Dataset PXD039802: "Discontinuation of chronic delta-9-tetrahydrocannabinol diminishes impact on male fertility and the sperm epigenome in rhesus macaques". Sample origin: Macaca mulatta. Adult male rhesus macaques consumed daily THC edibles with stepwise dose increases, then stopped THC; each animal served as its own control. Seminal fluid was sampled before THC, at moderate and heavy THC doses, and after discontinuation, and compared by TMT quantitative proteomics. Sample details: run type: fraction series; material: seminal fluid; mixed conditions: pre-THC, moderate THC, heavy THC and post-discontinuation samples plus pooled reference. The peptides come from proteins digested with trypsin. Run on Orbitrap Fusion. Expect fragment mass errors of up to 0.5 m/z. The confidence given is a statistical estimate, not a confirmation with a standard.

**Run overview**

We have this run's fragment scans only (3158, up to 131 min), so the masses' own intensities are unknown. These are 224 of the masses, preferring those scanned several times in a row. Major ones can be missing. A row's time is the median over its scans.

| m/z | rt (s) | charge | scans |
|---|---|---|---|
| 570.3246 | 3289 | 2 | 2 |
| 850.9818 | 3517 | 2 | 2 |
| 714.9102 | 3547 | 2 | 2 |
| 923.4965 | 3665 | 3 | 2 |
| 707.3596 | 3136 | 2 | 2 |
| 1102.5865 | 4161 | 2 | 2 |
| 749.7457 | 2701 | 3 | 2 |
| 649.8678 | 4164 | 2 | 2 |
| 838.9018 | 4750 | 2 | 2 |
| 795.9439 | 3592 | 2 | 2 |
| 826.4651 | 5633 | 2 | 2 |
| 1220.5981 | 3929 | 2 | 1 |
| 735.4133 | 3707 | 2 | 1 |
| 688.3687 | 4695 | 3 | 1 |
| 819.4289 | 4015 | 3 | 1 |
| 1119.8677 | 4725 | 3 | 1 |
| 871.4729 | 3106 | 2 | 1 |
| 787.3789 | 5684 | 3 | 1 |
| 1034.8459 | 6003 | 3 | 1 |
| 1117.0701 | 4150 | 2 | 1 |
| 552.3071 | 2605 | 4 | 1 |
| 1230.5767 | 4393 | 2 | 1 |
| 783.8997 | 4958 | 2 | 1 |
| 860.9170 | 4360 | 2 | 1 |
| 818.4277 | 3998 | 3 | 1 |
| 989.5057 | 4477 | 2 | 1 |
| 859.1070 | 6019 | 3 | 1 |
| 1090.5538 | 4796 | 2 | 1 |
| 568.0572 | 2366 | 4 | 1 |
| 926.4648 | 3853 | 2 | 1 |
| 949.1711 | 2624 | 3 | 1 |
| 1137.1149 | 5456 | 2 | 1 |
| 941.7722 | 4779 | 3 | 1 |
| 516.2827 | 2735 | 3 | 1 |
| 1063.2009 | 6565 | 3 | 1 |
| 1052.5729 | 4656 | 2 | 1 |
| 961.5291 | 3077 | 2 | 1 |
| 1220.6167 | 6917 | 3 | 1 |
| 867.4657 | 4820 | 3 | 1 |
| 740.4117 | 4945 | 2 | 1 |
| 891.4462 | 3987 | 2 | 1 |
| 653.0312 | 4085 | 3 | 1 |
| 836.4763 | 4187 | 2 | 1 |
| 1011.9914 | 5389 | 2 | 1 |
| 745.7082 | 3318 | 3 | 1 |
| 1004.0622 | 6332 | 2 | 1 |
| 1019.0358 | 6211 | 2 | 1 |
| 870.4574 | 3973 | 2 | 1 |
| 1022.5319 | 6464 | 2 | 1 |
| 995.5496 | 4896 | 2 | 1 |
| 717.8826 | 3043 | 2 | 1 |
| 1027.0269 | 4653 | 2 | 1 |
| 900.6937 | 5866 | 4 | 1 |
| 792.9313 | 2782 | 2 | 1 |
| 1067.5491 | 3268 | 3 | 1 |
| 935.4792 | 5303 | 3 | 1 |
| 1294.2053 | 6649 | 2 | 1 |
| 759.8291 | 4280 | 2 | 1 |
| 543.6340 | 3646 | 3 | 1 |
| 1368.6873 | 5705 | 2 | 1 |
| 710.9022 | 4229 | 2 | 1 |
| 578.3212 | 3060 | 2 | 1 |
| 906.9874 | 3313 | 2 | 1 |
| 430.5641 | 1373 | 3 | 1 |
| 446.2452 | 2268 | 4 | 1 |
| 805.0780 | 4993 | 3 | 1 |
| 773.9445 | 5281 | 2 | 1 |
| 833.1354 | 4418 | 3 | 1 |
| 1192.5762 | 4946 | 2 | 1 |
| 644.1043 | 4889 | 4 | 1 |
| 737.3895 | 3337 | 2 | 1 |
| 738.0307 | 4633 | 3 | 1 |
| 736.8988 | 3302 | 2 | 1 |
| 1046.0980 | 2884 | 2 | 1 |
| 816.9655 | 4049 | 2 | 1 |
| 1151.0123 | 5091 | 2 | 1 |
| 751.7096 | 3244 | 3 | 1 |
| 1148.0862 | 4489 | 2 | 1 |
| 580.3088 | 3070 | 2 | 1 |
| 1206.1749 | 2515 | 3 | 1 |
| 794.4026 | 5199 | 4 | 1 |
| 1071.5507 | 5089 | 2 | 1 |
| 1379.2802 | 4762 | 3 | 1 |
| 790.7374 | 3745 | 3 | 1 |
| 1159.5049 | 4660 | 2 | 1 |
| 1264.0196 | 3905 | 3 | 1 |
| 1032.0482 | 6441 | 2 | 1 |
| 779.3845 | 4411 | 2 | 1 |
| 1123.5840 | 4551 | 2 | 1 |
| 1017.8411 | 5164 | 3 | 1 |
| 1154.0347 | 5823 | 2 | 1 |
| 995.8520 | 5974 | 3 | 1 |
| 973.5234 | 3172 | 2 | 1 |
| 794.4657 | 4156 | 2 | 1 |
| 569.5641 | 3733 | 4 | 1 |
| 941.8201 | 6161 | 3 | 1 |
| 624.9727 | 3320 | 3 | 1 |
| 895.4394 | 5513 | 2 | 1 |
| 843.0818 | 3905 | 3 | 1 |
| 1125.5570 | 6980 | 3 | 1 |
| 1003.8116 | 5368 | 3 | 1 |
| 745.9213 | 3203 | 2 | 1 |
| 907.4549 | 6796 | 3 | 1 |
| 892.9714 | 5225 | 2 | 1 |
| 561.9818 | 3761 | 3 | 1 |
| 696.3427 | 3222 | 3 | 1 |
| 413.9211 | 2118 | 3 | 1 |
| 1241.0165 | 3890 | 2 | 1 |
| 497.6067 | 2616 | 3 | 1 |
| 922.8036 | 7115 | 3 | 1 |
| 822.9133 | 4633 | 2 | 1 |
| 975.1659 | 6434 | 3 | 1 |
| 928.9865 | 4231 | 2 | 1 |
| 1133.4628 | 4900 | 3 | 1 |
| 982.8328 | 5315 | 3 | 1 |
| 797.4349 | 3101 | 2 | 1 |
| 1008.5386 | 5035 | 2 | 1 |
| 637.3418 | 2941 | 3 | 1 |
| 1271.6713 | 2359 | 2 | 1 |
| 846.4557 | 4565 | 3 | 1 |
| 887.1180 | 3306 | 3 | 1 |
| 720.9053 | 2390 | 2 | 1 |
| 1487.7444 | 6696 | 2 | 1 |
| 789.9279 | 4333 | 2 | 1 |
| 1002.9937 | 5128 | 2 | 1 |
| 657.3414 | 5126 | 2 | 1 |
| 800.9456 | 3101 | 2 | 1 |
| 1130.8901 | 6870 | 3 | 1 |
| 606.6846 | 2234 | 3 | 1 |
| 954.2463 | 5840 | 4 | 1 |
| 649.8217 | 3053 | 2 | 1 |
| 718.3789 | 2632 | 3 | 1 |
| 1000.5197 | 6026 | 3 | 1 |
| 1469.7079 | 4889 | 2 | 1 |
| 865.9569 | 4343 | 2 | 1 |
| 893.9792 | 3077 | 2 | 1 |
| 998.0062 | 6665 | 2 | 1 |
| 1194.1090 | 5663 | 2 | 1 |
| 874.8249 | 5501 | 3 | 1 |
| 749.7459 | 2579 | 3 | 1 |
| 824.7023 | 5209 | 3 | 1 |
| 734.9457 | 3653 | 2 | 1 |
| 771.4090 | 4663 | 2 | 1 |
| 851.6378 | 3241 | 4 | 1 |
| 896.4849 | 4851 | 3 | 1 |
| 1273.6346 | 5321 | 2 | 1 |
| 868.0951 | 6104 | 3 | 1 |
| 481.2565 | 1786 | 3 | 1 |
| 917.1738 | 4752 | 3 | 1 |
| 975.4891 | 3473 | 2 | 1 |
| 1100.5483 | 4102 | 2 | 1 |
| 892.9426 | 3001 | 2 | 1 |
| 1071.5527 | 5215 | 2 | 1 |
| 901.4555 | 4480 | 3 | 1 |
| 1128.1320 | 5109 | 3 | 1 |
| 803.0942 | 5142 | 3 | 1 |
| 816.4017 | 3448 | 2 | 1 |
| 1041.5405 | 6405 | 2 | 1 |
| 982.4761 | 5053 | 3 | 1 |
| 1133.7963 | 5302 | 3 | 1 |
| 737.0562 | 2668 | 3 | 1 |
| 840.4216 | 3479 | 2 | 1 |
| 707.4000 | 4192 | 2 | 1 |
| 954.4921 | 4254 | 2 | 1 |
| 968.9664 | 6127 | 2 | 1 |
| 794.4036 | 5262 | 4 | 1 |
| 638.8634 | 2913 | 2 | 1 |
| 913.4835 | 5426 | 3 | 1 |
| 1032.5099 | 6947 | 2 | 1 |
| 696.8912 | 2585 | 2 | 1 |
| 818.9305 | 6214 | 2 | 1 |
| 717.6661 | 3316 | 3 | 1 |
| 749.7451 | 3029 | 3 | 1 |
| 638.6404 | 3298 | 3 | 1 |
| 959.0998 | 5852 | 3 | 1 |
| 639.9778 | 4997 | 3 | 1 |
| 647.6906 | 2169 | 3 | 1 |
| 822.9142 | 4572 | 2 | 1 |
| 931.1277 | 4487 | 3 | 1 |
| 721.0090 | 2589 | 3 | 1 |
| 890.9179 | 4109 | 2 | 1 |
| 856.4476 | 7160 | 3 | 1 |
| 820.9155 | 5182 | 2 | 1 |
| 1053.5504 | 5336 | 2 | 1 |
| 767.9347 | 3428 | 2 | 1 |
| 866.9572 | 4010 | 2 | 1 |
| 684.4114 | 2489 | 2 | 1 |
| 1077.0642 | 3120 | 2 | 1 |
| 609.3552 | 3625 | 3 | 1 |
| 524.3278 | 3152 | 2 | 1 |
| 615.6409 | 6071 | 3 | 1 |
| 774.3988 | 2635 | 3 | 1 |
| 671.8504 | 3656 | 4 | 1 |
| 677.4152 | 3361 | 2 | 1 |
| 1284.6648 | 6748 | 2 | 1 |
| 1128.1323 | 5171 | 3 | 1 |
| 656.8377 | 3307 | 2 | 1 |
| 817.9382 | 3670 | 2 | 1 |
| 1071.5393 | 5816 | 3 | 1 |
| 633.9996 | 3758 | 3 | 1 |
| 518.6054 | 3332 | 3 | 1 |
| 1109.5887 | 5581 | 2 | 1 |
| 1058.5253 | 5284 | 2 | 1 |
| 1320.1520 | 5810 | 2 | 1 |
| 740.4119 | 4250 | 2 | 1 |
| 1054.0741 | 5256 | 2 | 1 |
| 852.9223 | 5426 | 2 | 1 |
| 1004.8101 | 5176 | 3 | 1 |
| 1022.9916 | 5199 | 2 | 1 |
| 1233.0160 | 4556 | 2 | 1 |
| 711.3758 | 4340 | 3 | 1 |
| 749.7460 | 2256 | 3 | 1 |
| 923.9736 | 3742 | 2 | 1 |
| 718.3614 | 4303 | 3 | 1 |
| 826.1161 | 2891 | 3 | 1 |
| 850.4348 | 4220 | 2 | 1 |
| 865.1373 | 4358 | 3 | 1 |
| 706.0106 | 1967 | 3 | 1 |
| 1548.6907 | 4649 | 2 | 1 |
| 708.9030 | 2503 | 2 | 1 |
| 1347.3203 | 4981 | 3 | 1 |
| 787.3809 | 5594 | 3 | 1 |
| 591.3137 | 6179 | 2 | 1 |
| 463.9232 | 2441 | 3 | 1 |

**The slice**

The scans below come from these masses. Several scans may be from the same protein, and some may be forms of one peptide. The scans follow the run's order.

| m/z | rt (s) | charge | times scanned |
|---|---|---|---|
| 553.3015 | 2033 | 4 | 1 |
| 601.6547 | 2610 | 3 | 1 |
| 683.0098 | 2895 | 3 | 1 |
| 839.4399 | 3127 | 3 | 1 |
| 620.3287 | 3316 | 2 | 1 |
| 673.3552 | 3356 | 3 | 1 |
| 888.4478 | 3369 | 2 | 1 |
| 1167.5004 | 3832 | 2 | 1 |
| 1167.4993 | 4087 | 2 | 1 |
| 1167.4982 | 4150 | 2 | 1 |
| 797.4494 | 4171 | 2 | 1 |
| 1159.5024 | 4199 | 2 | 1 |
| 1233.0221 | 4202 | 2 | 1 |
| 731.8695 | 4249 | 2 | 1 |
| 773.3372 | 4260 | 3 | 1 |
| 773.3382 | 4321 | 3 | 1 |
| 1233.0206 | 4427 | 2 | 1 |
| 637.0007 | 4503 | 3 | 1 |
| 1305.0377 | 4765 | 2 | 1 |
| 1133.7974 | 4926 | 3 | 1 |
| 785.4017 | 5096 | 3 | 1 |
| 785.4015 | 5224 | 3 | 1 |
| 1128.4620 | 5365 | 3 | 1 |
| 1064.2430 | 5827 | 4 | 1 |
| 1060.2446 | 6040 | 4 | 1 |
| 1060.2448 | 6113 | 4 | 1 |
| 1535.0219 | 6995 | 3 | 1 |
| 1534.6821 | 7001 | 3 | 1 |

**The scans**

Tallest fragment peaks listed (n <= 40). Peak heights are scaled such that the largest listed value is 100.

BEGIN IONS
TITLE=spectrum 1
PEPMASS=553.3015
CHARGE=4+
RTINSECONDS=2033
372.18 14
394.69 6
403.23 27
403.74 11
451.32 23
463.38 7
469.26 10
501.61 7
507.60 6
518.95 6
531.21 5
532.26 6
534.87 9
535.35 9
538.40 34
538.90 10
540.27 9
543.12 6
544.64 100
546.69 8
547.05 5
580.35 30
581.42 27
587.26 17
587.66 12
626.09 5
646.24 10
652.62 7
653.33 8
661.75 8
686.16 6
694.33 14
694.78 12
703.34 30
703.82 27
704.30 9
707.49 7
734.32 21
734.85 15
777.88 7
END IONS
Interpretation: [TMTpro]-ITHSPQAHDNPQEK[TMTpro] (secure, 99%)
From: Ephrin-A1 (EFNA1, A0A5F8AJF3)
Assigned peaks:
mz,ion
451.32,y1
580.35,y2
403.23,y4^2
734.32,y10^2
777.88,y11^2
372.18,b4^2
646.24,b9^2
703.34,b10^2
544.64,b12^3

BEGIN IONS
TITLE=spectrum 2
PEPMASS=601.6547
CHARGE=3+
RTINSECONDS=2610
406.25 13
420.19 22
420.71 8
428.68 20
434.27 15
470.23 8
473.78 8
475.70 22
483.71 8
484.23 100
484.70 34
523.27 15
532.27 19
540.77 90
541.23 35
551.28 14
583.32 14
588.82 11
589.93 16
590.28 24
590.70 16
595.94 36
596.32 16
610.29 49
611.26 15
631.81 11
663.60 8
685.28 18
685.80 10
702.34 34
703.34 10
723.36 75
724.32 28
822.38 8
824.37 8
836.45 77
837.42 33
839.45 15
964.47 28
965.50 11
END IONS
Interpretation: [TMTpro]-EGPNHQLISYQGR (secure, 99%)
From: Semaphorin-3C (SEMA3C, F7HNG1)
Assigned peaks:
mz,ion
523.27,y4
610.29,y5
723.36,y6
836.45,y7
964.47,y8
551.28,y9^2
685.80,y12^2
434.27,b1
702.34,b4
839.45,b5
420.19,b5^2
484.23,b6^2
540.77,b7^2
473.78,y8-18^2
822.38,b5-17
631.81,b9-18^2
406.25,a1
595.94,prec-18^3
611.26,y5 isotope
703.34,b4 isotope
724.32,y6 isotope
837.42,y7 isotope
965.50,y8 isotope

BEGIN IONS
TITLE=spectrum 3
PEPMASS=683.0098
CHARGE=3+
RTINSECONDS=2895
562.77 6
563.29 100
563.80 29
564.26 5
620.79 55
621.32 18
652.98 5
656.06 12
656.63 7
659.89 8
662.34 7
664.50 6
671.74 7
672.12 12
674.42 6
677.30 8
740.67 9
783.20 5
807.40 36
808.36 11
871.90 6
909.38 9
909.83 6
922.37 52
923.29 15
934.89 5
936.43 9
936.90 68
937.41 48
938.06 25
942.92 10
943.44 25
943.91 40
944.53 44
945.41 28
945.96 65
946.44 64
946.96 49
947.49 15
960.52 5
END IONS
Interpretation: [TMTpro]-GGWSDDGC[Carbamidomethyl]SVK[TMTpro]DR (probable, 90%)
From: Adhesion G-protein coupled receptor G2 (EGK_20311, A0A8J8Y8Z3)
Assigned peaks:
mz,ion
563.29,y7^2
620.79,y8^2
807.40,b5
922.37,b6
936.90,b12^2
674.42,b4-18
808.36,b5 isotope
923.29,b6 isotope

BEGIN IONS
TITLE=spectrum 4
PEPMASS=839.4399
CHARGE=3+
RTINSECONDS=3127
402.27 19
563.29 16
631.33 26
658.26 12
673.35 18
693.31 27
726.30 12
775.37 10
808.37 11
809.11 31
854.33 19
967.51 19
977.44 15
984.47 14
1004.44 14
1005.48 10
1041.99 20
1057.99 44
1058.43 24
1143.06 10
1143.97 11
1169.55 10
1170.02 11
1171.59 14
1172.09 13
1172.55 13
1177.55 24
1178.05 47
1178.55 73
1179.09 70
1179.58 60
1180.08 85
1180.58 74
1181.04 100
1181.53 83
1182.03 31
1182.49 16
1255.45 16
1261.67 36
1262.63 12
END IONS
Interpretation: [TMTpro]-EEYQLC[Carbamidomethyl]QPQSK[TMTpro]DQVR (secure, 99%)
From: Ephrin-A1 (EFNA1, A0A5F8AJF3)
Assigned peaks:
mz,ion
402.27,y3
1261.67,y8
631.33,y8^2
977.44,y13^2
1041.99,y14^2
563.29,b2
726.30,b3
854.33,b4
967.51,b5
1255.45,b7
1057.99,b12^2
1171.59,b14^2
775.37,y10^2 or b10-18^2
1262.63,y8 isotope

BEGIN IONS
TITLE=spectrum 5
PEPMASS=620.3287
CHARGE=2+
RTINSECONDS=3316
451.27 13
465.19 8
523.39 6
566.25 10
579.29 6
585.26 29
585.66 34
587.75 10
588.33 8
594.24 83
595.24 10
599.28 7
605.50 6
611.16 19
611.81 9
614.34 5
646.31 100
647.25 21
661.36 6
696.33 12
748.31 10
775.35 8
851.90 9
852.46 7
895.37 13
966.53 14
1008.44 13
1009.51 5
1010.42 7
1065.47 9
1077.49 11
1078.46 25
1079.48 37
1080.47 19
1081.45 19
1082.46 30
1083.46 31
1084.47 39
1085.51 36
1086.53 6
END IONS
Interpretation: [TMTpro]-C[Carbamidomethyl]EPGFLGR (secure, 99%)
From: Multiple epidermal growth factor-like domains protein 8 (MEGF8, A0A1D5Q5S1)
Assigned peaks:
mz,ion
646.31,y6
775.35,y7
465.19,b1
594.24,b2
748.31,b4
895.37,b5
1008.44,b6
1065.47,b7
566.25,a2
611.16,prec-18^2
595.24,b2 isotope
647.25,y6 isotope
1009.51,b6 isotope

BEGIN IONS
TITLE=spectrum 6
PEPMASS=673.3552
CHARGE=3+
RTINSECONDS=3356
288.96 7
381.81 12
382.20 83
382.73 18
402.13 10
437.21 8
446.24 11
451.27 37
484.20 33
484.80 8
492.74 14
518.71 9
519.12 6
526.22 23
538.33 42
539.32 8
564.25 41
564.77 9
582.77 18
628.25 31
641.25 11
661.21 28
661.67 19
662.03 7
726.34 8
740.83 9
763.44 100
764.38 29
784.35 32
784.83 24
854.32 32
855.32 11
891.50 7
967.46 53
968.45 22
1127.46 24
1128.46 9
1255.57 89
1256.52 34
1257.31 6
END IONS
Against scan 4, the neutral mass is about 498.25 Da lighter. The peaks in common include scan 4's b3, b4, b5 and b7. Moved by the same mass, divided by the ion's charge: scan 4's y8 to 763.44 (y4 here), y8^2 to 382.20 (y4^2 here).
Interpretation: [TMTpro]-EEYQLC[Carbamidomethyl]QPQSK[TMTpro] (secure, 99%)
From: Ephrin-A1 (EFNA1, A0A5F8AJF3)
Assigned peaks:
mz,ion
451.27,y1
538.33,y2
763.44,y4
382.20,y4^2
891.50,y5
446.24,y5^2
526.22,y6^2
582.77,y7^2
726.34,b3
854.32,b4
967.46,b5
484.20,b5^2
1127.46,b6
564.25,b6^2
1255.57,b7
628.25,b7^2
740.83,b9^2
784.35,b10^2
437.21,y5-18^2
539.32,y2 isotope
764.38,y4 isotope
855.32,b4 isotope
968.45,b5 isotope
1128.46,b6 isotope
1256.52,b7 isotope

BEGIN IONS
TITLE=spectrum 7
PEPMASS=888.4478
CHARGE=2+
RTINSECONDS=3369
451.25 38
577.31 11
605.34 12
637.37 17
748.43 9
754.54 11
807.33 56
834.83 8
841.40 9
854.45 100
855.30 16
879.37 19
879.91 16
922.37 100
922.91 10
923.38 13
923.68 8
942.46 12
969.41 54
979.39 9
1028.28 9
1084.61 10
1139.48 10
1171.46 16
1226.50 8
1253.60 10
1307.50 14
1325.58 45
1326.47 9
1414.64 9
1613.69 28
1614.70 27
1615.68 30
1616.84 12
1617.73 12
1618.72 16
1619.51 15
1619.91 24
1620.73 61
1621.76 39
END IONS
Interpretation: [TMTpro]-GGWSDDGC[Carbamidomethyl]SVK[TMTpro] (secure, 99%)
From: Adhesion G-protein coupled receptor G2 (EGK_20311, A0A8J8Y8Z3)
Assigned peaks:
mz,ion
451.25,y1
637.37,y3
854.45,y5
969.41,y6
1084.61,y7
1171.46,y8
1414.64,y10
605.34,b3
807.33,b5
922.37,b6
979.39,b7
1139.48,b8
1226.50,b9
1325.58,b10
1307.50,b10-18
577.31,a3
879.37,prec-18^2
855.30,y5 isotope
1326.47,b10 isotope

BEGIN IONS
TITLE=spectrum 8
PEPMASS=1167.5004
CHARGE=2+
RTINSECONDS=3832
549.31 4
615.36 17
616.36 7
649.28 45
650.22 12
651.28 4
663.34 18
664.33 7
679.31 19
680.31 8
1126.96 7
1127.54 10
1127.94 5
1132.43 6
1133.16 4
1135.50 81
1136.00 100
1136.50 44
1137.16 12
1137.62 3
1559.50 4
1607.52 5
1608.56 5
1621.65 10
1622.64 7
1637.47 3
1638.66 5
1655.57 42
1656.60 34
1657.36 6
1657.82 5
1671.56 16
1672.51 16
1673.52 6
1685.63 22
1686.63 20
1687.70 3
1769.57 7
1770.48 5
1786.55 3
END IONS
Interpretation: [TMTpro]-M[Oxidation]LNPPNYC[Carbamidomethyl]EMDGQC[Carbamidomethyl]ER (uncertain, 55%); or something unlisted (uncertain, 45%)
From: WAP four-disulfide core domain protein 5 (SLPI, A0A5F7ZQ54), if the peptide is right
Assigned peaks:
mz,ion
649.28,y5
1655.57,y13
1769.57,y14
679.31,b3
1685.63,b11
1637.47,y13-18
1638.66,y13-17
1132.43,b7-18
650.22,y5 isotope
680.31,b3 isotope
1656.60,y13 isotope
1686.63,b11 isotope
1770.48,y14 isotope

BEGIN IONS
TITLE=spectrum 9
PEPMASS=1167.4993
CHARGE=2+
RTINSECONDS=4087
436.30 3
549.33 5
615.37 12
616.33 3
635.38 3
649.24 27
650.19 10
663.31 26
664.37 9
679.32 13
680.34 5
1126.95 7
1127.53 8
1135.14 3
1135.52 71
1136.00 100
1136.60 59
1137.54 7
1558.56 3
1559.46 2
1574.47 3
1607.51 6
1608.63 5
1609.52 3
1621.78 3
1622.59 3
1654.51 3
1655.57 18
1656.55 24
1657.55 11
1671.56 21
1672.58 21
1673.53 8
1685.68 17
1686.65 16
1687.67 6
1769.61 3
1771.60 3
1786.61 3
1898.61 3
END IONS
Interpretation: [TMTpro]-MLNPPNYC[Carbamidomethyl]EM[Oxidation]DGQC[Carbamidomethyl]ER (favoured, 80%); or something unlisted (outside chance, 20%)
From: WAP four-disulfide core domain protein 5 (SLPI, A0A5F7ZQ54), if the peptide is right
Assigned peaks:
mz,ion
649.24,y5
1574.47,y12
1671.56,y13
1898.61,y15
436.30,b1
549.33,b2
663.31,b3
1685.68,b11
1654.51,y13-17
635.38,a3
650.19,y5 isotope
664.37,b3 isotope
1672.58,y13 isotope
1686.65,b11 isotope

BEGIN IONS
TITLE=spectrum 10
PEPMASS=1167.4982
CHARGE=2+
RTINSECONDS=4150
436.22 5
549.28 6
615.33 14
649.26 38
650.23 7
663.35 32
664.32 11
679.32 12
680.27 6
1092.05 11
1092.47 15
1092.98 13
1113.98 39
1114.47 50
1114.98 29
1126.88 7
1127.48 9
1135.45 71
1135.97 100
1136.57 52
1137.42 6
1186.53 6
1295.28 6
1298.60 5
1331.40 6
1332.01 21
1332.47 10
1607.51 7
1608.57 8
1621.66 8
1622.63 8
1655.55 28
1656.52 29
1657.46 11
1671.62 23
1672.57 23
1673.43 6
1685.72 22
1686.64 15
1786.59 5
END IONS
Interpretation: [TMTpro]-MLNPPNYC[Carbamidomethyl]EM[Oxidation]DGQC[Carbamidomethyl]ER (uncertain, 60%); or [TMTpro]-M[Oxidation]LNPPNYC[Carbamidomethyl]EMDGQC[Carbamidomethyl]ER (outside chance, 5%); or something unlisted (outside chance, 35%)
Localization is not certain.
From: WAP four-disulfide core domain protein 5 (SLPI, A0A5F7ZQ54), if the peptide is right
Assigned peaks for the first candidate:
mz,ion
649.26,y5
1671.62,y13
436.22,b1
549.28,b2
663.35,b3
1685.72,b11
650.23,y5 isotope
664.32,b3 isotope
1672.57,y13 isotope
1686.64,b11 isotope

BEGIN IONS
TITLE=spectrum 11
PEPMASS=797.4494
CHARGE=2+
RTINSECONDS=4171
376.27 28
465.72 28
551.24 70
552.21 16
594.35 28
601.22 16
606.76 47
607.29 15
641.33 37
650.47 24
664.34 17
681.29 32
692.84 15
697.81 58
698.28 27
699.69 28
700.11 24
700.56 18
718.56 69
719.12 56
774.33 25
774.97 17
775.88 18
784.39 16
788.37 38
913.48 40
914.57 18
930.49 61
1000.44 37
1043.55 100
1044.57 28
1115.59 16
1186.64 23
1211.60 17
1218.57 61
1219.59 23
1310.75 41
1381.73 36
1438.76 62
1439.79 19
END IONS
Interpretation: [TMTpro]-APQTVELPAVAGH (secure, 99%)
From: Multiple epidermal growth factor-like domains protein 8 (MEGF8, A0A1D5Q5S1)
Assigned peaks:
mz,ion
551.24,y6
664.34,y7
1218.57,y12
376.27,b1
601.22,b3
930.49,b6
1043.55,b7
1211.60,b9
1310.75,b10
1381.73,b11
1438.76,b12
784.39,b5-17
913.48,b6-17
788.37,prec-18^2
552.21,y6 isotope
914.57,b6-17 isotope
1044.57,b7 isotope
1219.59,y12 isotope
1439.79,b12 isotope

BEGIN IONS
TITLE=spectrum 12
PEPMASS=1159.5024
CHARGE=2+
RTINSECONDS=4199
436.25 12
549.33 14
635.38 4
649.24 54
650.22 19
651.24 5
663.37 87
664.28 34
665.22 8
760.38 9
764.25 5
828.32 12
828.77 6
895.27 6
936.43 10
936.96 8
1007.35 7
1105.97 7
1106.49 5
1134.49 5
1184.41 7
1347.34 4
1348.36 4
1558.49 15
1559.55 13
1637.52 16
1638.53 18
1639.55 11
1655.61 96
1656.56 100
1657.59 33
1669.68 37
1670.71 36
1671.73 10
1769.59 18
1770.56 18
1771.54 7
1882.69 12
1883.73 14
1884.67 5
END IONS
Interpretation: [TMTpro]-MLNPPNYC[Carbamidomethyl]EMDGQC[Carbamidomethyl]ER (secure, 99%)
From: WAP four-disulfide core domain protein 5 (SLPI, A0A5F7ZQ54)
Assigned peaks:
mz,ion
649.24,y5
764.25,y6
895.27,y7
1184.41,y9
1347.34,y10
1558.49,y12
1655.61,y13
828.32,y13^2
1769.59,y14
1882.69,y15
436.25,b1
549.33,b2
663.37,b3
760.38,b4
1134.49,b7
1669.68,b11
1007.35,y8-17
1637.52,y13-18
1638.53,y13-17
635.38,a3
1106.49,a7
650.22,y5 isotope
664.28,b3 isotope
1559.55,y12 isotope
1639.55,y13-17 isotope
1656.56,y13 isotope
1670.71,b11 isotope
1770.56,y14 isotope
1883.73,y15 isotope

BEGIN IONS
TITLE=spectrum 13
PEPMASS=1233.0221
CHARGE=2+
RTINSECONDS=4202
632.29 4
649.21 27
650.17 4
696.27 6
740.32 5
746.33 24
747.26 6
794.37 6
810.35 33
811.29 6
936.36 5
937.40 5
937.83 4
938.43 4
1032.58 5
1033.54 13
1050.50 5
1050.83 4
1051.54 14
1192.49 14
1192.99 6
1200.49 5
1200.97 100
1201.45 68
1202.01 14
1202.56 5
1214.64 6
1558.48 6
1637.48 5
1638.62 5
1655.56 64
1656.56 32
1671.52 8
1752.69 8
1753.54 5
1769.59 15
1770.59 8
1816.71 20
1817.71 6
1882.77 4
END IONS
Relative to scan 12, the neutral mass is about 147.04 Da heavier. Recurring here: that scan's y5, y12, y13, y14 and y15. Shifted by that mass: scan 12's b2 to 696.27 (b3 here), b3 to 810.35 (b4 here), b11 to 1816.71 (b12 here).
Interpretation: [TMTpro]-M[Oxidation]MLNPPNYC[Carbamidomethyl]EMDGQC[Carbamidomethyl]ER (favoured, 70%); or [TMTpro]-MM[Oxidation]LNPPNYC[Carbamidomethyl]EMDGQC[Carbamidomethyl]ER (outside chance, 15%)
Localization is not certain.
From: WAP four-disulfide core domain protein 5 (SLPI, A0A5F7ZQ54)
Assigned peaks for the first candidate:
mz,ion
649.21,y5
1558.48,y12
1655.56,y13
1769.59,y14
1882.77,y15
696.27,b3
810.35,b4
1816.71,b12
632.29,y5-17
746.33,y6-18
1637.48,y13-18
1752.69,y14-17
650.17,y5 isotope
811.29,b4 isotope
1656.56,y13 isotope
1753.54,y14-17 isotope
1770.59,y14 isotope
1817.71,b12 isotope

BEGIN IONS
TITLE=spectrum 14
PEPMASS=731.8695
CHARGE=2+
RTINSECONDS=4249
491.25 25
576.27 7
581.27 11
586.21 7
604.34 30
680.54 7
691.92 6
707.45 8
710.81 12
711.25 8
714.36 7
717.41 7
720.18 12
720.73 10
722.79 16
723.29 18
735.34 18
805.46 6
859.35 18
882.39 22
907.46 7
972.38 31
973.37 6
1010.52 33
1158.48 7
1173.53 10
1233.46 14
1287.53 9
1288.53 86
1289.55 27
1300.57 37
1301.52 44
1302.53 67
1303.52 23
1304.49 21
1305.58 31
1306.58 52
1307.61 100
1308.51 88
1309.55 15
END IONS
Interpretation: [TMTpro]-GEIMFQYDR (secure, 99%)
From: Adhesion G-protein coupled receptor G2 (EGK_20311, A0A8J8Y8Z3)
Assigned peaks:
mz,ion
581.27,y4
859.35,y6
972.38,y7
491.25,b2
604.34,b3
735.34,b4
882.39,b5
1010.52,b6
1173.53,b7
1288.53,b8
711.25,y5-17
586.21,b3-18
717.41,b4-18
576.27,a3
722.79,prec-18^2
973.37,y7 isotope
1289.55,b8 isotope

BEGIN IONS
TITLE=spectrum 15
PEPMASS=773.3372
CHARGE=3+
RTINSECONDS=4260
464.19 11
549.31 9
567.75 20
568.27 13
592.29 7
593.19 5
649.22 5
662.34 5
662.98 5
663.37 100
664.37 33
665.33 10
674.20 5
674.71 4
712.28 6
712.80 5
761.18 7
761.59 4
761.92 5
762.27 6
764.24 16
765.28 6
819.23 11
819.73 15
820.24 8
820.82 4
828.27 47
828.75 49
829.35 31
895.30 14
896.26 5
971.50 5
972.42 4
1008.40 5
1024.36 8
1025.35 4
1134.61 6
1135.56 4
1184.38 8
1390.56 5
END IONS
Same neutral mass as scan 12, at another charge. Recurring here: scan 12's b2, b3, b7, y5, y6, y7, y9 and y13^2.
Interpretation: [TMTpro]-MLNPPNYC[Carbamidomethyl]EMDGQC[Carbamidomethyl]ER (secure, 99%)
From: WAP four-disulfide core domain protein 5 (SLPI, A0A5F7ZQ54)
Assigned peaks:
mz,ion
464.19,y3
592.29,y4
649.22,y5
764.24,y6
895.30,y7
1024.36,y8
1184.38,y9
674.20,y10^2
828.75,y13^2
549.31,b2
663.37,b3
971.50,b6
1134.61,b7
567.75,b7^2
712.28,b9^2
819.23,y13-18^2
664.37,b3 isotope
765.28,y6 isotope
896.26,y7 isotope
1025.35,y8 isotope
1135.56,b7 isotope

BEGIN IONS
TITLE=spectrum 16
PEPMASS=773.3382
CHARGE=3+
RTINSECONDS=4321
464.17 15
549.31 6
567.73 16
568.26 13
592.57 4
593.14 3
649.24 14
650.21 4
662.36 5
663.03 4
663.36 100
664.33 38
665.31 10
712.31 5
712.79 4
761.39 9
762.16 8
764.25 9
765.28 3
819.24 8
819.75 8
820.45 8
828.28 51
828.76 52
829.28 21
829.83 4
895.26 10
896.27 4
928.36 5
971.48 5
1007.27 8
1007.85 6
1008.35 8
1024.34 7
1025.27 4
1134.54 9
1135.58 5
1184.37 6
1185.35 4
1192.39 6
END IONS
Same neutral mass as scan 12, at another charge, but 2 min later. Shared peaks include scan 12's b2, b3, b7, y5, y6, y7, y9 and y13^2.
Interpretation: [TMTpro]-MLNPPNYC[Carbamidomethyl]EMDGQC[Carbamidomethyl]ER (secure, 99%)
From: WAP four-disulfide core domain protein 5 (SLPI, A0A5F7ZQ54)
Assigned peaks:
mz,ion
464.17,y3
649.24,y5
764.25,y6
895.26,y7
1024.34,y8
1184.37,y9
828.76,y13^2
549.31,b2
663.36,b3
971.48,b6
1134.54,b7
567.73,b7^2
712.31,b9^2
1007.85,b14^2
1007.27,y8-17
819.24,y13-18^2
650.21,y5 isotope
664.33,b3 isotope
765.28,y6 isotope
896.27,y7 isotope
1025.27,y8 isotope
1135.58,b7 isotope
1185.35,y9 isotope

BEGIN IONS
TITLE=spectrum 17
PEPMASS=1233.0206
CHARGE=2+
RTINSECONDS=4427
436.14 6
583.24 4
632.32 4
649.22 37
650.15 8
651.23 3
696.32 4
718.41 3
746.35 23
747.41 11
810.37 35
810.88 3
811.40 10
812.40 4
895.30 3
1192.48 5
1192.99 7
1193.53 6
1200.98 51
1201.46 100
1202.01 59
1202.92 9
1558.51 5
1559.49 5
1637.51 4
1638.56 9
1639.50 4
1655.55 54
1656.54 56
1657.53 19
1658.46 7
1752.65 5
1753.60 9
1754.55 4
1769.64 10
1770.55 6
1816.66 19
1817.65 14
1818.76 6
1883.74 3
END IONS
Against scan 16, this peptide measures about 147.03 Da heavier. The peaks in common include that scan's y5 and y7. Shifted by that mass: that scan's b2 to 696.32 (b3 here), b3 to 810.37 (b4 here).
Interpretation: [TMTpro]-MM[Oxidation]LNPPNYC[Carbamidomethyl]EMDGQC[Carbamidomethyl]ER (uncertain, 55%); or [TMTpro]-M[Oxidation]MLNPPNYC[Carbamidomethyl]EMDGQC[Carbamidomethyl]ER (outside chance, 30%)
Localization is not certain.
From: WAP four-disulfide core domain protein 5 (SLPI, A0A5F7ZQ54)
Assigned peaks for the first candidate:
mz,ion
649.22,y5
895.30,y7
1558.51,y12
1655.55,y13
1769.64,y14
436.14,b1
583.24,b2
696.32,b3
810.37,b4
1816.66,b12
632.32,y5-17
746.35,y6-18
1637.51,y13-18
1638.56,y13-17
1752.65,y14-17
650.15,y5 isotope
747.41,y6-18 isotope
1559.49,y12 isotope
1639.50,y13-17 isotope
1656.54,y13 isotope
1770.55,y14 isotope
1817.65,b12 isotope

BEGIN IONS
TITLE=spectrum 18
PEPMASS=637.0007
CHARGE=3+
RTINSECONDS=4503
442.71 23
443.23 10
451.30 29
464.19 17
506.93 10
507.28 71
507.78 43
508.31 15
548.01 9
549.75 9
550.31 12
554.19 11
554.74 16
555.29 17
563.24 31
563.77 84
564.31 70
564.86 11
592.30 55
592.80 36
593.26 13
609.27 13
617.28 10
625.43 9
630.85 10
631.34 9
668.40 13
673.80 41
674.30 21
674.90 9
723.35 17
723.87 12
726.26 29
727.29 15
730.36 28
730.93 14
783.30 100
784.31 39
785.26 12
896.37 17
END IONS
Interpretation: [TMTpro]-HLITDELGYVC[Carbamidomethyl]ER (secure, 99%)
From: SREBP regulating gene protein (SPRING1, F7E012)
Assigned peaks:
mz,ion
464.19,y3
563.24,y4
726.26,y5
783.30,y6
896.37,y7
555.29,b2
668.40,b3
442.71,b5^2
507.28,b6^2
563.77,b7^2
592.30,b8^2
673.80,b9^2
723.35,b10^2
727.29,y5 isotope
784.31,y6 isotope

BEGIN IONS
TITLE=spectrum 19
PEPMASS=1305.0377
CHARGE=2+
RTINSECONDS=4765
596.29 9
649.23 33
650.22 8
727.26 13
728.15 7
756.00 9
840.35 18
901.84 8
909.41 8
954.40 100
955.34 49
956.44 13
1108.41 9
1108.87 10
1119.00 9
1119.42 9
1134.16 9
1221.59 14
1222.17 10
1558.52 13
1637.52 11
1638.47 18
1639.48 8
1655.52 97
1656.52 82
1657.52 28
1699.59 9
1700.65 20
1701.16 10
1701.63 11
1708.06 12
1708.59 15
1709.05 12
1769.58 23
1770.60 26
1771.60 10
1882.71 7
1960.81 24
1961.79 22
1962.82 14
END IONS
Against scan 16, this peptide measures about 291.07 Da heavier. The peaks in common include that scan's y5. Shifted by that mass: scan 16's b2 to 840.35 (b4 here), b3 to 954.40 (b5 here).
Interpretation: [TMTpro]-C[Carbamidomethyl]MMLNPPNYC[Carbamidomethyl]EMDGQC[Carbamidomethyl]ER (probable, 90%)
From: WAP four-disulfide core domain protein 5 (SLPI, A0A5F7ZQ54)
Assigned peaks:
mz,ion
649.23,y5
1558.52,y12
1655.52,y13
1769.58,y14
1882.71,y15
596.29,b2
727.26,b3
840.35,b4
954.40,b5
1960.81,b13
1637.52,y13-18
1638.47,y13-17
650.22,y5 isotope
728.15,b3 isotope
955.34,b5 isotope
1639.48,y13-17 isotope
1656.52,y13 isotope
1770.60,y14 isotope
1961.79,b13 isotope

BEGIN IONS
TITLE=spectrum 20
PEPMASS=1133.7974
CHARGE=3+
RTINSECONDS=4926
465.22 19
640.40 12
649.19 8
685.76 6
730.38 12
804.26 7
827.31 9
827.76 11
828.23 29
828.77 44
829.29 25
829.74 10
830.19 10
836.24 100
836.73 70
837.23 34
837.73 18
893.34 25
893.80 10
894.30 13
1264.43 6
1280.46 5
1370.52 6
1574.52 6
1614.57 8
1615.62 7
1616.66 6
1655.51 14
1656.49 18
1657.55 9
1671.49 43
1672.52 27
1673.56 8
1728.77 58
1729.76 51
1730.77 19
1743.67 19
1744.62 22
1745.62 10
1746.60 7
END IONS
Interpretation: [TMTpro]-C[Carbamidomethyl]PPAYGQC[Carbamidomethyl]MMLN[Deamidated]PPNYC[Carbamidomethyl]EM[Oxidation]DGQC[Carbamidomethyl]ER (outside chance, 35%); or [TMTpro]-C[Carbamidomethyl]PPAYGQ[Deamidated]C[Carbamidomethyl]MMLNPPNYC[Carbamidomethyl]EM[Oxidation]DGQC[Carbamidomethyl]ER (outside chance, 30%); or [TMTpro]-C[Carbamidomethyl]PPAYGQC[Carbamidomethyl]MMLNPPNYC[Carbamidomethyl]EM[Oxidation]DGQC[Carbamidomethyl]ER isolated at M+1 (outside chance, 20%); or something unlisted (outside chance, 15%)
From: WAP four-disulfide core domain protein 5 (SLPI, A0A5F7ZQ54)
Assigned peaks for the first candidate:
mz,ion
649.19,y5
1574.52,y12
1671.49,y13
836.24,y13^2
893.80,y14^2
465.22,b1
730.38,b4
1728.77,b12
827.31,y13-18^2
893.34,b5 or y7-18
1672.52,y13 isotope
1729.76,b12 isotope

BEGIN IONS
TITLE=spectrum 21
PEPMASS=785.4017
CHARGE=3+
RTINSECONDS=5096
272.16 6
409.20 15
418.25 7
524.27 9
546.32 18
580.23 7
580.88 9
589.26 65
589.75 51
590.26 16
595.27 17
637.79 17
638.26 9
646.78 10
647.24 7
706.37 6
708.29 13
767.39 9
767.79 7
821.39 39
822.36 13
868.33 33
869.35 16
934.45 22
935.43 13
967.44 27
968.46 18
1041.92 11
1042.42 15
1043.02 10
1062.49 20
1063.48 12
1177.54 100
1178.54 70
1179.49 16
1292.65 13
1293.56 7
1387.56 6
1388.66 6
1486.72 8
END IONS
Interpretation: [TMTpro]-LQC[Carbamidomethyl]DLQDPIVC[Carbamidomethyl]LADHPR (secure, 99%)
From: Adhesion G-protein coupled receptor G2 (EGK_20311, A0A8J8Y8Z3)
Assigned peaks:
mz,ion
272.16,y2
409.20,y3
524.27,y4
595.27,y5
708.29,y6
868.33,y7
967.44,y8
589.26,y10^2
1292.65,y11
646.78,y11^2
767.39,y13^2
418.25,b1
546.32,b2
706.37,b3
821.39,b4
934.45,b5
1062.49,b6
1387.56,b9
1486.72,b10
1042.42,b15^2
580.23,y10-18^2
637.79,b8^2 or y11-18^2
1177.54,y10 or b7
822.36,b4 isotope
869.35,y7 isotope
935.43,b5 isotope
968.46,y8 isotope
1063.48,b6 isotope
1293.56,y11 isotope
1388.66,b9 isotope

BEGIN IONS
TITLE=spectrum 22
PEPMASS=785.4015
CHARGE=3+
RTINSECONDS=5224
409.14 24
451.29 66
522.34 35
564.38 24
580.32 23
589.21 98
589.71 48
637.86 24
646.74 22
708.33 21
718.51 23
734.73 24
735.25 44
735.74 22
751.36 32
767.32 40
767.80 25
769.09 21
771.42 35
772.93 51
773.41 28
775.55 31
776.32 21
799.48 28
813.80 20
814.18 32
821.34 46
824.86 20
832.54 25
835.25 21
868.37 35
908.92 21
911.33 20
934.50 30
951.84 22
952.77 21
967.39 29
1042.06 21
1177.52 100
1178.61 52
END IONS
Same precursor as scan 21, but 2 min later. Shared peaks include scan 21's b15^2, y3, y6, y7, y8, y10^2, y11^2 and y13^2.
Interpretation: [TMTpro]-LQC[Carbamidomethyl]DLQDPIVC[Carbamidomethyl]LADHPR (secure, 99%)
From: Adhesion G-protein coupled receptor G2 (EGK_20311, A0A8J8Y8Z3)
Assigned peaks:
mz,ion
409.14,y3
708.33,y6
868.37,y7
967.39,y8
589.21,y10^2
646.74,y11^2
767.32,y13^2
824.86,y14^2
821.34,b4
934.50,b5
1042.06,b15^2
734.73,b10-18^2
637.86,b8^2 or y11-18^2
1177.52,y10 or b7

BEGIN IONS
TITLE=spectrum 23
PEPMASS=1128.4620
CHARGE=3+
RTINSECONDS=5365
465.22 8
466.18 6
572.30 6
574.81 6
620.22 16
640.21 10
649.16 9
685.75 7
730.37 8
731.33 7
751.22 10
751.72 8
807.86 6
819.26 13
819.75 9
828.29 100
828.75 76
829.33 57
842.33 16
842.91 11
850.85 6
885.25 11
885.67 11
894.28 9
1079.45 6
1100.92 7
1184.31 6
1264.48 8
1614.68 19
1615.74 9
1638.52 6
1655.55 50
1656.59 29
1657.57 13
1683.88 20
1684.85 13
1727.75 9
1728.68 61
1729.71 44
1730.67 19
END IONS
Relative to scan 19, this peptide measures about 774.30 Da heavier. Shared peaks include scan 19's y5 and y13. Moved by the same mass: scan 19's b4 to 1614.68 (b11 here), b5 to 1728.68 (b12 here).
Interpretation: [TMTpro]-C[Carbamidomethyl]PPAYGQ[Deamidated]C[Carbamidomethyl]MMLNPPNYC[Carbamidomethyl]EMDGQC[Carbamidomethyl]ER (favoured, 75%); or something unlisted (outside chance, 25%)
From: WAP four-disulfide core domain protein 5 (SLPI, A0A5F7ZQ54), if the peptide is right
Assigned peaks:
mz,ion
649.16,y5
1184.31,y9
1655.55,y13
828.29,y13^2
885.67,y14^2
465.22,b1
730.37,b4
1079.45,b7
620.22,b8^2
685.75,b9^2
751.22,b10^2
1614.68,b11
807.86,b11^2
1728.68,b12
1100.92,b16^2
1638.52,y13-17
819.26,y13-18^2
1615.74,b11 isotope
1656.59,y13 isotope
1729.71,b12 isotope

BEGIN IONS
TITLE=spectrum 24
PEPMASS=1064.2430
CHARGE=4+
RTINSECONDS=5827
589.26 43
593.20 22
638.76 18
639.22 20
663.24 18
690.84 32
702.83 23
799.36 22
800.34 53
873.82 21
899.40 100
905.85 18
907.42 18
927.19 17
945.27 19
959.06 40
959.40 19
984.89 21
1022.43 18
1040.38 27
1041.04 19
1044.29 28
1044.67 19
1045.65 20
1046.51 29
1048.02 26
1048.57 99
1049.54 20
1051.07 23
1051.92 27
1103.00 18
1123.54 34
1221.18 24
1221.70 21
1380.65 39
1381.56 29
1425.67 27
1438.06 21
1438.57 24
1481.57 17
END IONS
Interpretation: [TMTpro]-NEDYTIHVQLNDYVDIIC[Carbamidomethyl]PHYEDHSVADAAM[Oxidation]ER isolated at M+1 (favoured, 70%); or something unlisted (outside chance, 30%)
From: Ephrin-A1 (EFNA1, A0A5F8AJF3), if the peptide is right
Assigned peaks:
mz,ion
593.20,y5
663.24,b3
1040.38,b6
589.26,b7^2
639.22,b8^2
702.83,b9^2
873.82,b12^2
1221.18,b28^3
1022.43,b6-18
899.40,a5

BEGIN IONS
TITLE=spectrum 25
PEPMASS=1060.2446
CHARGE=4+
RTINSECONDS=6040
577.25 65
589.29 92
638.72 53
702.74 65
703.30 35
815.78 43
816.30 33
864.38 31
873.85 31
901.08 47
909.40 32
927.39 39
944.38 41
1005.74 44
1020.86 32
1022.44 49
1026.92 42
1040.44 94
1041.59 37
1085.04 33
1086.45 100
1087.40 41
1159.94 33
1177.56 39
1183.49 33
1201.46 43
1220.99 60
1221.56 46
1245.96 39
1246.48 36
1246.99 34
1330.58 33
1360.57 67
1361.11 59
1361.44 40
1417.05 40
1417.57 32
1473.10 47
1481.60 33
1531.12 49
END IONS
Interpretation: [TMTpro]-NEDYTIHVQLNDYVDIIC[Carbamidomethyl]PHYEDHSVADAAMER isolated at M+1 (probable, 90%)
From: Ephrin-A1 (EFNA1, A0A5F8AJF3)
Assigned peaks:
mz,ion
577.25,y5
1086.45,y10
1201.46,y11
1330.58,y12
944.38,y16^2
1245.96,y21^2
1360.57,y23^2
1417.05,y24^2
1481.60,y25^2
1531.12,y26^2
1020.86,y26^3
927.39,b5
1040.44,b6
1177.56,b7
589.29,b7^2
873.85,b12^2
909.40,b5-18
1022.44,b6-18
1041.59,b6 isotope
1087.40,y10 isotope

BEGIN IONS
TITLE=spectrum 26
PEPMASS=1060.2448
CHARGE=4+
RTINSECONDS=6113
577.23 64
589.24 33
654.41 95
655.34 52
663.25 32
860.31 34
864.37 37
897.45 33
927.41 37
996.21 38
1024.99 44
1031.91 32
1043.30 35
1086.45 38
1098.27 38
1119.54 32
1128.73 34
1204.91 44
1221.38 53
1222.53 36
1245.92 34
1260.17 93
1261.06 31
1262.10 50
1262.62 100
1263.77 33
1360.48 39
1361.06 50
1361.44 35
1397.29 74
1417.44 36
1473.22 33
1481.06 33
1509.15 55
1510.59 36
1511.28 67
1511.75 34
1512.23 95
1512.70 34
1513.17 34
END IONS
Interpretation: [TMTpro]-NEDYTIHVQLNDYVDIIC[Carbamidomethyl]PHYEDHSVADAAMER isolated at M+1 (favoured, 80%); or [TMTpro]-NEDYTIHVQLN[Deamidated]DYVDIIC[Carbamidomethyl]PHYEDHSVADAAMER (outside chance, 5%)
The extra dalton could be deamidation or an isotope peak.
From: Ephrin-A1 (EFNA1, A0A5F8AJF3)
Assigned peaks for the first candidate:
mz,ion
577.23,y5
1086.45,y10
1245.92,y21^2
1361.06,y23^2
1417.44,y24^2
1481.06,y25^2
663.25,b3
927.41,b5
589.24,b7^2
1119.54,b16^2

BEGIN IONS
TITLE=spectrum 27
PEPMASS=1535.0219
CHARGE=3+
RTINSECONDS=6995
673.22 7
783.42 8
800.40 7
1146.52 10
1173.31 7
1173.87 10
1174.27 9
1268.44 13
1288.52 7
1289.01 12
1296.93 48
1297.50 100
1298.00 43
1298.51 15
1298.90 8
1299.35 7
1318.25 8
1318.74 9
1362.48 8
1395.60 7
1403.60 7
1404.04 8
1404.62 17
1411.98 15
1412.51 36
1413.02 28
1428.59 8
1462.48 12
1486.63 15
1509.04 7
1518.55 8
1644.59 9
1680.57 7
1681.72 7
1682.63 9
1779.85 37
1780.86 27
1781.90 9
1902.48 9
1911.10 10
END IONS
Interpretation: [TMTpro]-YSLDPEEIEN[Deamidated]WVTEGPSEDEAMC[Carbamidomethyl]VNC[Carbamidomethyl]QNNSYGEK[TMTpro] (outside chance, 25%); or [TMTpro]-YSLDPEEIENWVTEGPSEDEAMC[Carbamidomethyl]VNC[Carbamidomethyl]QNNSYGEK[TMTpro] isolated at M+1 (outside chance, 20%); or [TMTpro]-YSLDPEEIENWVTEGPSEDEAMC[Carbamidomethyl]VNC[Carbamidomethyl]QN[Deamidated]NSYGEK[TMTpro] (outside chance, 5%); or something unlisted (uncertain, 50%)
From: Multiple epidermal growth factor-like domains protein 8 (MEGF8, A0A1D5Q5S1), if the peptide is right
Assigned peaks for the first candidate:
mz,ion
800.40,y4
1403.60,y9
1268.44,y19^2
1297.50,y20^2
1412.51,y22^2
1911.10,y30^2
783.42,b4
1680.57,b26^2
1902.48,b30^2
1362.48,b9-18

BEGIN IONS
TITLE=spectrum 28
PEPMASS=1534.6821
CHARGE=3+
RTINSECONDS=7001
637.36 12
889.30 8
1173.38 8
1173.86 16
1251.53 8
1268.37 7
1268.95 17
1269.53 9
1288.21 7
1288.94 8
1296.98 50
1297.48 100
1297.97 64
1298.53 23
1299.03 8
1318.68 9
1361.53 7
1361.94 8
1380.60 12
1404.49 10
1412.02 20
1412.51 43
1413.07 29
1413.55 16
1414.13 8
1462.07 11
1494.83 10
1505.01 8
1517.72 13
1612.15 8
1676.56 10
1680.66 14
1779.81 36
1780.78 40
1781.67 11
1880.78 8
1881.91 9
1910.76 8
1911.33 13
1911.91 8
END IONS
Interpretation: [TMTpro]-YSLDPEEIENWVTEGPSEDEAMC[Carbamidomethyl]VNC[Carbamidomethyl]QNNSYGEK[TMTpro] (probable, 90%)
From: Multiple epidermal growth factor-like domains protein 8 (MEGF8, A0A1D5Q5S1)
Assigned peaks:
mz,ion
637.36,y3
1517.72,y10
889.30,y12^2
1268.95,y19^2
1297.48,y20^2
1361.94,y21^2
1412.51,y22^2
1462.07,y23^2
1612.15,y25^2
1676.56,y26^2
1910.76,y30^2
1251.53,b8
1380.60,b9
1494.83,b10
1779.81,b12
1880.78,b13
1288.21,y20-18^2
1680.66,b11 or b26^2
1780.78,b12 isotope
1881.91,b13 isotope

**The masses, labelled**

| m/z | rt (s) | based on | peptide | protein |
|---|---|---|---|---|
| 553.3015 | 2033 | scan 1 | [TMTpro]-ITHSPQAHDNPQEK[TMTpro] | EFNA1 |
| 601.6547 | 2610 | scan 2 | [TMTpro]-EGPNHQLISYQGR | SEMA3C |
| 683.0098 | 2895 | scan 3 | [TMTpro]-GGWSDDGC[Carbamidomethyl]SVK[TMTpro]DR | Adhesion G-protein coupled receptor G2 (A0A8J8Y8Z3) |
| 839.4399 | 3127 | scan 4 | [TMTpro]-EEYQLC[Carbamidomethyl]QPQSK[TMTpro]DQVR | EFNA1 |
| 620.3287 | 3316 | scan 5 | [TMTpro]-C[Carbamidomethyl]EPGFLGR | MEGF8 |
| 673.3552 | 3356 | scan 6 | [TMTpro]-EEYQLC[Carbamidomethyl]QPQSK[TMTpro] | EFNA1 |
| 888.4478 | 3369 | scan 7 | [TMTpro]-GGWSDDGC[Carbamidomethyl]SVK[TMTpro] | Adhesion G-protein coupled receptor G2 (A0A8J8Y8Z3) |
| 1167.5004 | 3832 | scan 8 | [TMTpro]-M[Oxidation]LNPPNYC[Carbamidomethyl]EMDGQC[Carbamidomethyl]ER (uncertain) | SLPI, if the peptide is right |
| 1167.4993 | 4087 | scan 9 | [TMTpro]-MLNPPNYC[Carbamidomethyl]EM[Oxidation]DGQC[Carbamidomethyl]ER (uncertain) | SLPI, if the peptide is right |
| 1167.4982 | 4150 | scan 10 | [TMTpro]-MLNPPNYC[Carbamidomethyl]EM[Oxidation]DGQC[Carbamidomethyl]ER (uncertain) | SLPI, if the peptide is right |
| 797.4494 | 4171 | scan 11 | [TMTpro]-APQTVELPAVAGH | MEGF8 |
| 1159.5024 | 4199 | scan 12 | [TMTpro]-MLNPPNYC[Carbamidomethyl]EMDGQC[Carbamidomethyl]ER | SLPI |
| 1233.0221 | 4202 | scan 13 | [TMTpro]-M[Oxidation]MLNPPNYC[Carbamidomethyl]EMDGQC[Carbamidomethyl]ER (site uncertain) | SLPI |
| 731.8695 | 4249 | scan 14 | [TMTpro]-GEIMFQYDR | Adhesion G-protein coupled receptor G2 (A0A8J8Y8Z3) |
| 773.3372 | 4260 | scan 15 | [TMTpro]-MLNPPNYC[Carbamidomethyl]EMDGQC[Carbamidomethyl]ER | SLPI |
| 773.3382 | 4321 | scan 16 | [TMTpro]-MLNPPNYC[Carbamidomethyl]EMDGQC[Carbamidomethyl]ER | SLPI |
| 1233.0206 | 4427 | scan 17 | [TMTpro]-MM[Oxidation]LNPPNYC[Carbamidomethyl]EMDGQC[Carbamidomethyl]ER (site uncertain) | SLPI |
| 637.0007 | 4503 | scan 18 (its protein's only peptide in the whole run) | [TMTpro]-HLITDELGYVC[Carbamidomethyl]ER | SPRING1 (rests on one peptide) |
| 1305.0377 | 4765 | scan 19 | [TMTpro]-C[Carbamidomethyl]MMLNPPNYC[Carbamidomethyl]EMDGQC[Carbamidomethyl]ER | SLPI |
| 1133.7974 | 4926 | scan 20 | [TMTpro]-C[Carbamidomethyl]PPAYGQC[Carbamidomethyl]MMLN[Deamidated]PPNYC[Carbamidomethyl]EM[Oxidation]DGQC[Carbamidomethyl]ER (modification uncertain) | SLPI |
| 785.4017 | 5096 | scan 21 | [TMTpro]-LQC[Carbamidomethyl]DLQDPIVC[Carbamidomethyl]LADHPR | Adhesion G-protein coupled receptor G2 (A0A8J8Y8Z3) |
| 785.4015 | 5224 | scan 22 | [TMTpro]-LQC[Carbamidomethyl]DLQDPIVC[Carbamidomethyl]LADHPR | Adhesion G-protein coupled receptor G2 (A0A8J8Y8Z3) |
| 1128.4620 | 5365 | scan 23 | [TMTpro]-C[Carbamidomethyl]PPAYGQ[Deamidated]C[Carbamidomethyl]MMLNPPNYC[Carbamidomethyl]EMDGQC[Carbamidomethyl]ER (uncertain) | SLPI, if the peptide is right |
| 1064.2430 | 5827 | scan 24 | [TMTpro]-NEDYTIHVQLNDYVDIIC[Carbamidomethyl]PHYEDHSVADAAM[Oxidation]ER isolated at M+1 (uncertain) | EFNA1, if the peptide is right |
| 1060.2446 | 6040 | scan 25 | [TMTpro]-NEDYTIHVQLNDYVDIIC[Carbamidomethyl]PHYEDHSVADAAMER isolated at M+1 | EFNA1 |
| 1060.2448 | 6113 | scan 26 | [TMTpro]-NEDYTIHVQLNDYVDIIC[Carbamidomethyl]PHYEDHSVADAAMER isolated at M+1 (uncertain) | EFNA1 |
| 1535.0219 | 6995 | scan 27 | [TMTpro]-YSLDPEEIEN[Deamidated]WVTEGPSEDEAMC[Carbamidomethyl]VNC[Carbamidomethyl]QNNSYGEK[TMTpro] (only a guess) | MEGF8, if the peptide is right |
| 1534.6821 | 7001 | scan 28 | [TMTpro]-YSLDPEEIENWVTEGPSEDEAMC[Carbamidomethyl]VNC[Carbamidomethyl]QNNSYGEK[TMTpro] | MEGF8 |

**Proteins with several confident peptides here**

- Scans 1, 4, 6, 25 and 26: 4 peptides of Ephrin-A1 (EFNA1, A0A5F8AJF3). These scans cover residues 34-66, 75-89 and 151-164 of its 205 residues. Scan 24 may belong here too.
- Scans 3, 7, 14, 21 and 22: 4 peptides of Adhesion G-protein coupled receptor G2 (EGK_20311, A0A8J8Y8Z3). These scans cover residues 124-132, 235-251 and 582-594 of its 1017 residues.
- Scans 5, 11 and 28: 3 peptides of Multiple epidermal growth factor-like domains protein 8 (MEGF8, A0A1D5Q5S1). These scans cover residues 193-200, 1611-1623 and 2273-2306 of its 2789 residues. Scan 27 may belong here too.
- Scans 12, 13, 15, 16, 17, 19 and 20: 4 peptides of WAP four-disulfide core domain protein 5 (SLPI, A0A5F7ZQ54). These scans cover residues 89-113 of its 132 residues. Scans 8, 9, 10 and 23 may belong here too.